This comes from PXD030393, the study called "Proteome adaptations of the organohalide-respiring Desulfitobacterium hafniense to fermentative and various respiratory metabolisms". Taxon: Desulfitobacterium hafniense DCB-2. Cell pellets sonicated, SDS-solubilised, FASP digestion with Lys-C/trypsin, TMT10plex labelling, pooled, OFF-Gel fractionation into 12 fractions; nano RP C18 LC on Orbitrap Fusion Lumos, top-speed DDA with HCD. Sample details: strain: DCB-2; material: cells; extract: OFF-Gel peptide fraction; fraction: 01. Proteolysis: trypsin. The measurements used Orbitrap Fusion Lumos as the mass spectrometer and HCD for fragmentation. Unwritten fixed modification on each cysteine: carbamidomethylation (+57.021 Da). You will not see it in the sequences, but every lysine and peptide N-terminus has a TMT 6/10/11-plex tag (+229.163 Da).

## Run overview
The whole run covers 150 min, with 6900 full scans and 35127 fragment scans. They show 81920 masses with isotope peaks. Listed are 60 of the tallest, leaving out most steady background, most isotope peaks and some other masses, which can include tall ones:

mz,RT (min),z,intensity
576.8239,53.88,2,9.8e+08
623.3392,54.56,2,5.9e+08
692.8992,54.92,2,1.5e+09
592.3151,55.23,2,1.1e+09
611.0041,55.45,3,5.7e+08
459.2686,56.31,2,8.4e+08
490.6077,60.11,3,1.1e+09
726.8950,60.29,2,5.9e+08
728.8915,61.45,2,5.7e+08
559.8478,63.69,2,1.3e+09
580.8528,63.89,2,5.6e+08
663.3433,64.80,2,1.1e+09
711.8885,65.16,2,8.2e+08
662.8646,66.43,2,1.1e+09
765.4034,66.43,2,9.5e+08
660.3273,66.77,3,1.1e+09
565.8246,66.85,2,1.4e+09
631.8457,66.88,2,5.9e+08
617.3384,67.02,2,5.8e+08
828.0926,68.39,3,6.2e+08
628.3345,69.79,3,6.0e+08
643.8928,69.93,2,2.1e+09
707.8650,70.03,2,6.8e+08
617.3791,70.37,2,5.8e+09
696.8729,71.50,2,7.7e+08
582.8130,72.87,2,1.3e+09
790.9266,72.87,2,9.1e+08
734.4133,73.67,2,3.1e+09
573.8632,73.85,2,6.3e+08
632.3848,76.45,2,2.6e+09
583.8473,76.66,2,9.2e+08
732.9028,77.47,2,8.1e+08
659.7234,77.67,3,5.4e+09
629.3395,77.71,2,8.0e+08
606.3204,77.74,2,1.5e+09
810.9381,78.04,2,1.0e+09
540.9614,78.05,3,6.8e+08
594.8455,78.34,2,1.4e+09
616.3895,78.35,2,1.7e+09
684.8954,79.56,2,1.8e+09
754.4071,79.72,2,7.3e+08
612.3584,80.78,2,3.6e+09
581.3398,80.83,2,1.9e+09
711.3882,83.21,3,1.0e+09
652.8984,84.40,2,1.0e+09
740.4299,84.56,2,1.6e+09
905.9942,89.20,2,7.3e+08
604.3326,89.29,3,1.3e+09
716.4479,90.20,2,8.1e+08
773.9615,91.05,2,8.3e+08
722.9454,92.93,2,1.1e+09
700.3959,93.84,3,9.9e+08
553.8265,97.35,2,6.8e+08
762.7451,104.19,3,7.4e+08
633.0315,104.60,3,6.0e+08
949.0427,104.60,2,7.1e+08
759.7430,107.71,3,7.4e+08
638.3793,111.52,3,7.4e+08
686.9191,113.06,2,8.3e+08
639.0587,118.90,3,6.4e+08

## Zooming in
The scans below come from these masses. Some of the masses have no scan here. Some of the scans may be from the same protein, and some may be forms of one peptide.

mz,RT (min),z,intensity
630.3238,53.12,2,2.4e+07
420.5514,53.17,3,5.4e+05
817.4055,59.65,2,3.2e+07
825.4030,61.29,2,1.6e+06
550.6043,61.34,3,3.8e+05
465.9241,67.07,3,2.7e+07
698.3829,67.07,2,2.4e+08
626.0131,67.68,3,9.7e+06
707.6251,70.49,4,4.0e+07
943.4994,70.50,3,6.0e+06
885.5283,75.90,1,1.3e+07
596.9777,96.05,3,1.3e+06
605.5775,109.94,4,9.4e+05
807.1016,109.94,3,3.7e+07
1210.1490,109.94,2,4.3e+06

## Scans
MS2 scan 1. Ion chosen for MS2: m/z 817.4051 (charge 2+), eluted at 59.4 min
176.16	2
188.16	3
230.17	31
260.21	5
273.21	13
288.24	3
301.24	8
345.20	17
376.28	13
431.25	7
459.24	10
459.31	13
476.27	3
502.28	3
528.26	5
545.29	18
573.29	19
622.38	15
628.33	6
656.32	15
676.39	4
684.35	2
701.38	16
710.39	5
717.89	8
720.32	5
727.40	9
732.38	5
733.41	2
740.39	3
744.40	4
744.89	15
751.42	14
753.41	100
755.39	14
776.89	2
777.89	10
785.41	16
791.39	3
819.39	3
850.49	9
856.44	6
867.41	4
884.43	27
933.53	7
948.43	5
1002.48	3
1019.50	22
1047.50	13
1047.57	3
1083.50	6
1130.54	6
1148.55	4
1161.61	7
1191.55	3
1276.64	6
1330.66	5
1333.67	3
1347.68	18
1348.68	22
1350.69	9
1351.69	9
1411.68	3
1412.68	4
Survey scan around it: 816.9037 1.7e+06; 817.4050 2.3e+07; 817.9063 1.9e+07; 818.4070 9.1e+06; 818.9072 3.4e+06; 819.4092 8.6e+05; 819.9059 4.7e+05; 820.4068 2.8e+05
Plausible peptides:
#1 DNNM(ox)VEYM(ox)K, 90%
Marked peaks:
tag ion	230.17
b1	345.20
y1	376.28
a2	431.25
b2	459.24
y2-CH4SO	459.31
a3	545.29
b3	573.29
y3-CH4SO	622.38
b4-CH4SO	656.32
b4	720.32
y4-CH4SO	751.42
b5-CH4SO	755.39
precursor-CH4SO^2+	785.41
a5	791.39
b5	819.39
y5-CH4SO	850.49
b6-CH4SO	884.43
b6	948.43
b7-CH4SO	1047.50

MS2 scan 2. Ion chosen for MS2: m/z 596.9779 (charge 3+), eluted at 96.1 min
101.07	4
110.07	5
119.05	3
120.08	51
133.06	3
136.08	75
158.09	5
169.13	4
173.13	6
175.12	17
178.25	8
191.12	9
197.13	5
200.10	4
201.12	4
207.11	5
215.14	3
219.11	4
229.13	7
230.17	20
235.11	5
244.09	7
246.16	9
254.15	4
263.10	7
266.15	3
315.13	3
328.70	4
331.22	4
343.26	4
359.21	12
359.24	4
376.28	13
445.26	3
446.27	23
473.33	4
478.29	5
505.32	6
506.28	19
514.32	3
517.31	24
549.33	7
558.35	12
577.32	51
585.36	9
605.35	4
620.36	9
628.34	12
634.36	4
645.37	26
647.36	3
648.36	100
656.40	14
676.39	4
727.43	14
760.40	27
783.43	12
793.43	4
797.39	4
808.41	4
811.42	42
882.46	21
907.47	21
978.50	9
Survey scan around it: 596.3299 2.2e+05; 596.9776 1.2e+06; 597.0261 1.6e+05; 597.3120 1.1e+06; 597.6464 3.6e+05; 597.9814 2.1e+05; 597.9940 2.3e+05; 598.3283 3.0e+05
Plausible peptides:
#1 EFAAYAFDQASIAR, 99%
Marked peaks:
immonium Q	101.07
immonium F	120.08
immonium Y	136.08
y1-NH3	158.09
int SI-CO	173.13
y1	175.12
int FA-CO	191.12
int QA	200.10
int SI	201.12
int AY-CO	207.11
int FA	219.11
y2-NH3	229.13
tag ion	230.17
int AY	235.11
int DQ	244.09
y2	246.16
int FD	263.10
int DQA	315.13
a1	331.22
b1	359.21
y3	359.24
y4	446.27
a2	478.29
b2	506.28
y5	517.31
a3	549.33
b3	577.32
a4	620.36
y6-NH3	628.34
y6	645.37
b4	648.36
y7	760.40
a5	783.43
b5	811.42
b6	882.46
y8	907.47
y9	978.50

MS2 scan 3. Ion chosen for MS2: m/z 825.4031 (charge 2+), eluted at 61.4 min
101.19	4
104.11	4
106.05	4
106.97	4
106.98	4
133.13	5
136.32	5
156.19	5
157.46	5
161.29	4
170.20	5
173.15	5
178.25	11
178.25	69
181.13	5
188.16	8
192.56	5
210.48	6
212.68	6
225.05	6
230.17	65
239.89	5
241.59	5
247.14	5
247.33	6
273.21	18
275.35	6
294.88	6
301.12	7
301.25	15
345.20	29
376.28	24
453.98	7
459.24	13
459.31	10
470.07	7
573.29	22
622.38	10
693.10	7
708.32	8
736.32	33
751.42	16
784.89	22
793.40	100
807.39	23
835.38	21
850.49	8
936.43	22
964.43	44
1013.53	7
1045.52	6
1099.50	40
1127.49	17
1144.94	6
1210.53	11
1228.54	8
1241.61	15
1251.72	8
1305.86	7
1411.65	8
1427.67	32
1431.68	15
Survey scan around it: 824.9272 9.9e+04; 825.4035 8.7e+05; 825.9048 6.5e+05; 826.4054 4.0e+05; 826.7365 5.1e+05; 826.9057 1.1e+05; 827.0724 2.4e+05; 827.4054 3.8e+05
Against scan 1, this peptide measures about 16.00 Da heavier. Shared peaks include scan 1's b1, b2, b3 and y1. Moved by the same mass: that scan's b4 to 736.32, b5 to 835.38, b6 to 964.43.
Plausible peptides:
#1 DNNM(diox)VEYM(ox)K, 90%
Marked peaks:
tag ion	230.17
b1	345.20
y1	376.28
b2	459.24
y2-CH4SO	459.31
b3	573.29
y3-CH4SO	622.38
a4	708.32
b4	736.32
y4-CH4SO	751.42
precursor-CH4SO^2+	793.40
a5	807.39
b5	835.38
y5-CH4SO	850.49
a6	936.43
b6	964.43
y6-CH4SO	1013.53
a7	1099.50
b7	1127.49
b8-CH4SO	1210.53
y8-CH4SO	1241.61

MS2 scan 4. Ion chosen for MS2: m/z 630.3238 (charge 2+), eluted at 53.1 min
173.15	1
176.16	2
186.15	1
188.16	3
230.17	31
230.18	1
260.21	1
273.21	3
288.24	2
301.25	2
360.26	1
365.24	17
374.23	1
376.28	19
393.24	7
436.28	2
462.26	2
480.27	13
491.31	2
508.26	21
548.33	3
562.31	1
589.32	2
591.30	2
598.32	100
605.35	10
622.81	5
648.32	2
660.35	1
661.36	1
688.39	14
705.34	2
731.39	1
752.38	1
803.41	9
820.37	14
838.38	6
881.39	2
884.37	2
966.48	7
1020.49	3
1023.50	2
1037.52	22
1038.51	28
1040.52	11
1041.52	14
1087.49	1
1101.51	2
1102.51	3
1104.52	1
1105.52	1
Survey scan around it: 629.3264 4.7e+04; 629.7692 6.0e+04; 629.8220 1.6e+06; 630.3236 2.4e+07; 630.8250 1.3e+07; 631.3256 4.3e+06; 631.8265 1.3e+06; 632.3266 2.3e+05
Plausible peptides:
#1 YDM(ox)GGDK, 99%
Marked peaks:
tag ion	230.17
a1	365.24
y1	376.28
b1	393.24
a2	480.27
y2	491.31
b2	508.26
y3	548.33
b3-CH4SO	591.30
precursor-CH4SO^2+	598.32
y4	605.35
b4-CH4SO	648.32
y5-CH4SO	688.39
b5-CH4SO	705.34
y5	752.38
y6-CH4SO	803.41
b6-CH4SO	820.37
b6	884.37

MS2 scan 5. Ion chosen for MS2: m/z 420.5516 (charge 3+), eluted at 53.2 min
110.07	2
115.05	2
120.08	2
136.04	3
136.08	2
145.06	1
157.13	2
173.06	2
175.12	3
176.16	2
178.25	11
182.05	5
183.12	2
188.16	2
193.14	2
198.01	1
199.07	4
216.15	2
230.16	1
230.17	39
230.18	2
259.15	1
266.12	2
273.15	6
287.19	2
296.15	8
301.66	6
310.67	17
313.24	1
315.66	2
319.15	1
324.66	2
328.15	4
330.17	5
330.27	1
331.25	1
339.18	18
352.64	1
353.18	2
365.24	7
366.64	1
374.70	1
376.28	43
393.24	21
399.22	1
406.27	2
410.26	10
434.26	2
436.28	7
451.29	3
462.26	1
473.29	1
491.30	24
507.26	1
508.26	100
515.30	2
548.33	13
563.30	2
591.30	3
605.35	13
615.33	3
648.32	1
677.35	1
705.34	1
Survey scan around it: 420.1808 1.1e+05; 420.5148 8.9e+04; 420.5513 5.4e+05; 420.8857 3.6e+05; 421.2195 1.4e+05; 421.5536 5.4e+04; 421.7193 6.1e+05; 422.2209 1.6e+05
The same neutral mass as scan 4, at another charge and at about the same time. Shared peaks include scan 4's b1, b2, y1, y2, y3 and y4.
Plausible peptides:
#1 YDM(ox)GGDK, 99%
Marked peaks:
int GG	115.05
immonium Y	136.08
int GD-CO	145.06
int GD	173.06
tag ion	230.17
a1	365.24
y1	376.28
b1	393.24
precursor-CH4SO^3+	399.22
y2-H2O	473.29
y2	491.30
b2	508.26
y3	548.33
b3-CH4SO	591.30
y4	605.35
b4-CH4SO	648.32
b5-CH4SO	705.34

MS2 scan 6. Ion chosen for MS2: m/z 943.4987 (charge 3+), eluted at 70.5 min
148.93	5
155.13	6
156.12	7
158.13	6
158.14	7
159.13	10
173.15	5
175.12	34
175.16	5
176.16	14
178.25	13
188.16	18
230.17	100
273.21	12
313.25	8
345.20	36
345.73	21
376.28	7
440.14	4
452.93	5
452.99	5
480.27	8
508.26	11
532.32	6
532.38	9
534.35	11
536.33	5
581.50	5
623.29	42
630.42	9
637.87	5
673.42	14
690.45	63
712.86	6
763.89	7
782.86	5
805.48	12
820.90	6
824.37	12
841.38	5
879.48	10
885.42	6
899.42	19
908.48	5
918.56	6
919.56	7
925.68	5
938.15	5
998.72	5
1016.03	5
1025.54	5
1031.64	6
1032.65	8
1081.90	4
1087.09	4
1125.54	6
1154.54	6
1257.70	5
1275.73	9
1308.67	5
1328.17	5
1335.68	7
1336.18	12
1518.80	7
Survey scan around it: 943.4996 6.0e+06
Plausible peptides:
#1 DYDSNKENENELLDASKR selected as M+1, 95%
Marked peaks:
y1	175.12
tag ion	230.17
b1	345.20
y4^2+	345.73
a2	480.27
b2	508.26
y2	532.38
b3	623.29
y9^2+	637.87
y4-NH3	673.42
y4	690.45
b8^2+	712.86
y5	805.48
b5	824.37
y6	918.56
y6 isotope	919.56
y7	1031.64
y7 isotope	1032.65
y9-NH3	1257.70

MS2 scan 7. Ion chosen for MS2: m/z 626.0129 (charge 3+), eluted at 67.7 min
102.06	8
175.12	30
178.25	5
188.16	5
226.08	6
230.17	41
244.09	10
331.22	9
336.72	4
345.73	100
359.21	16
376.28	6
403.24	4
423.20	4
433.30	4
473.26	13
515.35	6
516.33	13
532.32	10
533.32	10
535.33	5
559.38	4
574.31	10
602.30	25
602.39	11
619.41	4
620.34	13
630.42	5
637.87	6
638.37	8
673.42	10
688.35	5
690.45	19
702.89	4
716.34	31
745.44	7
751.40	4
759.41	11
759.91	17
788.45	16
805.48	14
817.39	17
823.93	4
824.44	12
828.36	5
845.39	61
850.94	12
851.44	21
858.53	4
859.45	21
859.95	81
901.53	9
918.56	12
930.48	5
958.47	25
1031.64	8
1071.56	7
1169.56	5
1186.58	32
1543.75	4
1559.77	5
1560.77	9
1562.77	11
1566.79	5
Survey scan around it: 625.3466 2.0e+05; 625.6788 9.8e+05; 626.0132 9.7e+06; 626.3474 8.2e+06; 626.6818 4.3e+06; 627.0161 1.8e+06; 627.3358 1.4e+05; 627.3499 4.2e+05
Plausible peptides:
#1 ENENELLDASKR, 99%
Marked peaks:
immonium E	102.06
y1	175.12
int NE-H2O	226.08
tag ion	230.17
int NE	244.09
a1	331.22
y4-H2O^2+	336.72
y4^2+	345.73
b1	359.21
y5^2+	403.24
b2	473.26
y2-NH3	515.35
y7^2+	516.33
a3	574.31
b3	602.30
y3-NH3	602.39
y3	619.41
precursor-NH3^3+	620.34
y9^2+	637.87
y9^2+ isotope	638.37
y4-NH3	673.42
a4	688.35
y4	690.45
b4	716.34
y11^2+	759.41
y11^2+ isotope	759.91
y5-NH3	788.45
y5	805.48
a5	817.39
b5-NH3	828.36
b5	845.39
y6-NH3	901.53
y6	918.56
a6	930.48
b6	958.47
y7	1031.64
b7	1071.56
b8-NH3	1169.56
b8	1186.58

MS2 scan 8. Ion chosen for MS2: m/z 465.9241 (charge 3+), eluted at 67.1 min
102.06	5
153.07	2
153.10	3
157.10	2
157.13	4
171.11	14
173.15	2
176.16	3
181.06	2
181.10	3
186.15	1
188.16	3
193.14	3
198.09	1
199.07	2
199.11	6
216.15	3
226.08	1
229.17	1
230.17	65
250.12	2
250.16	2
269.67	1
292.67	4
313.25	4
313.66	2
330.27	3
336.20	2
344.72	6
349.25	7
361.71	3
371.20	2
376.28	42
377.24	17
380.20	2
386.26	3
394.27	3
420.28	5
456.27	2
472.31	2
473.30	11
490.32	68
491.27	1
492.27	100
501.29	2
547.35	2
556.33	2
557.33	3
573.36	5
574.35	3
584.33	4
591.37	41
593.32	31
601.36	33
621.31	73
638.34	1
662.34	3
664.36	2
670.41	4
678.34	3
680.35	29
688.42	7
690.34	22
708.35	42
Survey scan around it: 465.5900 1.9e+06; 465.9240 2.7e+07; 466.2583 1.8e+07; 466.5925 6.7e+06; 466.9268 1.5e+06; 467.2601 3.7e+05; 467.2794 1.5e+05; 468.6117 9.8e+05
Plausible peptides:
#1 FDESPTNK, 99%
Marked peaks:
immonium E	102.06
int PT-CO	171.11
int PT-H2O	181.10
int PT	199.11
tag ion	230.17
y4-NH3^2+	336.20
y4^2+	344.72
a1	349.25
y1	376.28
b1	377.24
y2-H2O	472.31
y2-NH3	473.30
y2	490.32
b2	492.27
y3-H2O	573.36
y3-NH3	574.35
y3	591.37
a3	593.32
b3	621.31
y4-H2O	670.41
a4	680.35
y4	688.42
b4-H2O	690.34
b4	708.35

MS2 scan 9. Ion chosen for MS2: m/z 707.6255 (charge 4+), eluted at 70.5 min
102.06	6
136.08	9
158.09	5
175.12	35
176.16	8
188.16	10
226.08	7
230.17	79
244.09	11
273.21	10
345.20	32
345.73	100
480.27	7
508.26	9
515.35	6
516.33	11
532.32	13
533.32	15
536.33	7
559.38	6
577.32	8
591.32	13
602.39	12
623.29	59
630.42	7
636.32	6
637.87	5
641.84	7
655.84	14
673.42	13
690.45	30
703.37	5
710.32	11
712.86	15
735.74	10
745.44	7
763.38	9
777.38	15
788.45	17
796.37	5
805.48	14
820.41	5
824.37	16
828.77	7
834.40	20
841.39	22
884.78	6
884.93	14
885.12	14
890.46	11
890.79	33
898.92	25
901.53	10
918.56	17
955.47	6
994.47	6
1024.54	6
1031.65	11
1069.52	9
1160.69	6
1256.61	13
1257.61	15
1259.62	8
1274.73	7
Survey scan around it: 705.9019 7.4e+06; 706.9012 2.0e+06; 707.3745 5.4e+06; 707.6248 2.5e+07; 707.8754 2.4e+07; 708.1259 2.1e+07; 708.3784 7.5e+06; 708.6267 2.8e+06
Against scan 7, this peptide measures about 951.46 Da heavier. Recurring here: that scan's y1, y4, y4^2+, y5, y6, y7, y7^2+ and y9^2+.
Plausible peptides:
#1 DYDSNKENENELLDASKR, 99%
Marked peaks:
immonium E	102.06
immonium Y	136.08
y1-NH3	158.09
y1	175.12
int EN-H2O	226.08
tag ion	230.17
int EN	244.09
b1	345.20
y4^2+	345.73
a2	480.27
b2	508.26
y2-NH3	515.35
y7^2+	516.33
b6^2+	591.32
y3-NH3	602.39
b3	623.29
y9^2+	637.87
b7^2+	655.84
y4-NH3	673.42
y4	690.45
precursor-NH3^4+	703.37
b4	710.32
b8^2+	712.86
y15^3+	735.74
b9^2+	777.38
y5-NH3	788.45
a5	796.37
y5	805.48
b5	824.37
b10^2+	834.40
b11^2+	898.92
y6-NH3	901.53
y6	918.56
b12^2+	955.47
y7	1031.65
b14^2+	1069.52
y8	1160.69
y9	1274.73

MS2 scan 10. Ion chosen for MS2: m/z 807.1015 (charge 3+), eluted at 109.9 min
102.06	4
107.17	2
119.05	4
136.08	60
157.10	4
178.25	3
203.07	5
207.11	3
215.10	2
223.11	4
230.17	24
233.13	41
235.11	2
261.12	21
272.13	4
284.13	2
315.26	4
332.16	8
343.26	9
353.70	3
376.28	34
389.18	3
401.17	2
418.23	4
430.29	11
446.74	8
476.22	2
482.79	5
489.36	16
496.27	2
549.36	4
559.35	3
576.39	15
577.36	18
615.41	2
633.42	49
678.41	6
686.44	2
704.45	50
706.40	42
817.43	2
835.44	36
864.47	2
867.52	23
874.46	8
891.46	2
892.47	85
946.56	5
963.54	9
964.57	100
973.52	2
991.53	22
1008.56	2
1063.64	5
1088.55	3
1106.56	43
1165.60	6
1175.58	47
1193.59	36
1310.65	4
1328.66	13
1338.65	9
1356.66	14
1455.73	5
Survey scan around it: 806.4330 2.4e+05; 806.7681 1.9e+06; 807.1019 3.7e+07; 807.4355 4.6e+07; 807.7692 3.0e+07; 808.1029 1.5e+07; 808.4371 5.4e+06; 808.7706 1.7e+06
Plausible peptides:
#1 LSFEEGVDSYVPYAGSLK, 99%
Marked peaks:
immonium E	102.06
immonium Y	136.08
int GV	157.10
int DS	203.07
int SF-CO	207.11
int VD	215.10
tag ion	230.17
int PY-CO	233.13
int SF	235.11
int PY	261.12
int GVD	272.13
a1	315.26
int PYA	332.16
b1	343.26
y1	376.28
int PYAG	389.18
int EGVD	401.17
b2	430.29
int PYAGS	476.22
y7^2+	482.79
y2	489.36
a3	549.36
b3-H2O	559.35
y3	576.39
b3	577.36
y4-H2O	615.41
y4	633.42
a4	678.41
y5-H2O	686.44
y5	704.45
b4	706.40
b5-H2O	817.43
b5	835.44
a6	864.47
y6	867.52
b6-H2O	874.46
b6	892.47
y7-H2O	946.56
a7	963.54
y7	964.57
b7-H2O	973.52
b7	991.53
y8	1063.64
b8-H2O	1088.55
b8	1106.56
a9	1165.60
b9-H2O	1175.58
b9	1193.59
a10	1328.66
b10-H2O	1338.65
b10	1356.66
b11	1455.73

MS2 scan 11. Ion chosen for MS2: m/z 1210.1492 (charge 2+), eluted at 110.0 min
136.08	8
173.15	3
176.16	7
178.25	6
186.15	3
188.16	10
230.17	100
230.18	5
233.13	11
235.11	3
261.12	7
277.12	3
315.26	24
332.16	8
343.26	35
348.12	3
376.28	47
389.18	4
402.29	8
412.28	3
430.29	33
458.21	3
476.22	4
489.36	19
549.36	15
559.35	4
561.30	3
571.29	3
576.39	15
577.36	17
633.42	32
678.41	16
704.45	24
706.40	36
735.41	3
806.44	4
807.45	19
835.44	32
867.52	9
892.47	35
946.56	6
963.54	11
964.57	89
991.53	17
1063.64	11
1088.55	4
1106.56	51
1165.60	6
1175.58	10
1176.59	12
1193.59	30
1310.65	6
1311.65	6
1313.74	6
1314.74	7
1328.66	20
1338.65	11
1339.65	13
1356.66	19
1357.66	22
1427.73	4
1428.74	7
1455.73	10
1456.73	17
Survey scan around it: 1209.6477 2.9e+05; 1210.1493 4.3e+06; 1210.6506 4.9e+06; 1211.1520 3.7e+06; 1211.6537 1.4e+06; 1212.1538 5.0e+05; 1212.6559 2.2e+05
The same neutral mass as scan 10, at another charge and at about the same time. The peaks in common include that scan's y1, y2, y3, y4, y5, y6, y7 and y8.
Plausible peptides:
#1 LSFEEGVDSYVPYAGSLK, 99%
Marked peaks:
immonium Y	136.08
tag ion	230.17
int PY-CO	233.13
int SF	235.11
int PY	261.12
int FE	277.12
a1	315.26
int PYA	332.16
b1	343.26
y1	376.28
int PYAG	389.18
a2	402.29
b2-H2O	412.28
b2	430.29
int PYAGS	476.22
y2	489.36
a3	549.36
b3-H2O	559.35
y3	576.39
b3	577.36
y4	633.42
a4	678.41
y5	704.45
b4	706.40
a5	807.45
b5	835.44
y6	867.52
b6	892.47
y7-H2O	946.56
a7	963.54
y7	964.57
b7	991.53
y8	1063.64
b8-H2O	1088.55
b8	1106.56
a9	1165.60
b9-H2O	1175.58
b9-H2O isotope	1176.59
b9	1193.59
y10	1313.74
y10 isotope	1314.74
a10	1328.66
b10-H2O	1338.65
b10-H2O isotope	1339.65
b10	1356.66
b10 isotope	1357.66
a11	1427.73
a11 isotope	1428.74
b11	1455.73
b11 isotope	1456.73

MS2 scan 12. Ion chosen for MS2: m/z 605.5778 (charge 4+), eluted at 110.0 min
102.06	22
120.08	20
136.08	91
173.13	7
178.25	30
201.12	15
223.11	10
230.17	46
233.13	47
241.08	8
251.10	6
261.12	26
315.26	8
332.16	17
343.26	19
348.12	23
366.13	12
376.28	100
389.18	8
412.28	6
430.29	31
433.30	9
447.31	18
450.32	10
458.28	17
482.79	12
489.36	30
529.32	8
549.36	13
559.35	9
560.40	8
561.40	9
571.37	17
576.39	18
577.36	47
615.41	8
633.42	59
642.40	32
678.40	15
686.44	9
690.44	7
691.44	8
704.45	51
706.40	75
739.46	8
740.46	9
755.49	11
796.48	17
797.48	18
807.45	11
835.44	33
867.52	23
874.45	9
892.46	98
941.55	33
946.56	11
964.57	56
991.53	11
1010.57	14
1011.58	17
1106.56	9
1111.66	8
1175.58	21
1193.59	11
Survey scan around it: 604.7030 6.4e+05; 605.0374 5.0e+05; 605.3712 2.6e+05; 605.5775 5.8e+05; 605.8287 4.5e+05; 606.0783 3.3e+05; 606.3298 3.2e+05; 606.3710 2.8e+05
The same neutral mass as scan 10, in a different charge state and at about the same time. Shared peaks include that scan's y1, y2, y3, y4, y5, y6, y7 and y7^2+.
Plausible peptides:
#1 LSFEEGVDSYVPYAGSLK, 99%
Marked peaks:
immonium E	102.06
immonium F	120.08
immonium Y	136.08
int SL-CO	173.13
int SL	201.12
int SY-CO	223.11
tag ion	230.17
int PY-CO	233.13
int SY	251.10
int PY	261.12
a1	315.26
int PYA	332.16
b1	343.26
int DSY-H2O	348.12
int DSY	366.13
y1	376.28
int PYAG	389.18
b2-H2O	412.28
b2	430.29
y7^2+	482.79
y2	489.36
a3	549.36
b3-H2O	559.35
y3	576.39
b3	577.36
y4-H2O	615.41
y4	633.42
a4	678.40
y5-H2O	686.44
y5	704.45
b4	706.40
a5	807.45
b5	835.44
y6	867.52
b6-H2O	874.45
b6	892.46
y7-H2O	946.56
y7	964.57
b7	991.53
b8	1106.56
b9-H2O	1175.58
b9	1193.59

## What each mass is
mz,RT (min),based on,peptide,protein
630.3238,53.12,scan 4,YDM(ox)GGDK,IMP dehydrogenase (B8G1I1)
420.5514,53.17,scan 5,YDM(ox)GGDK,IMP dehydrogenase (B8G1I1)
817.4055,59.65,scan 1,DNNM(ox)VEYM(ox)K,IMP dehydrogenase (B8G1I1)
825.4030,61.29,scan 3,DNNM(diox)VEYM(ox)K,IMP dehydrogenase (B8G1I1)
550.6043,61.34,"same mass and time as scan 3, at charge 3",DNNM(diox)VEYM(ox)K,IMP dehydrogenase (B8G1I1)
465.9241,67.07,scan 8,FDESPTNK,IMP dehydrogenase (B8G1I1)
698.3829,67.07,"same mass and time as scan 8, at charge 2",FDESPTNK,IMP dehydrogenase (B8G1I1)
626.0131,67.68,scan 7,ENENELLDASKR,IMP dehydrogenase (B8G1I1)
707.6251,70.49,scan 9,DYDSNKENENELLDASKR,IMP dehydrogenase (B8G1I1)
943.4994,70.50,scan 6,DYDSNKENENELLDASKR selected as M+1,IMP dehydrogenase (B8G1I1)
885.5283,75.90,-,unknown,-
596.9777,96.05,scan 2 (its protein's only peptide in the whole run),EFAAYAFDQASIAR,"Transcriptional regulator, TetR family (B8FXS1) (rests on one peptide)"
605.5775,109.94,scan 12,LSFEEGVDSYVPYAGSLK,IMP dehydrogenase (B8G1I1)
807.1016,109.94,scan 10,LSFEEGVDSYVPYAGSLK,IMP dehydrogenase (B8G1I1)
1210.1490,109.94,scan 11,LSFEEGVDSYVPYAGSLK,IMP dehydrogenase (B8G1I1)

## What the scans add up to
- Scans 1, 3, 4, 5, 6, 7, 8, 9, 10, 11 and 12: 6 peptides of IMP dehydrogenase (Dhaf_3214, B8G1I1). These scans cover residues 214-231, 387-394, 419-425, 427-444 and 495-503 of its 503 residues.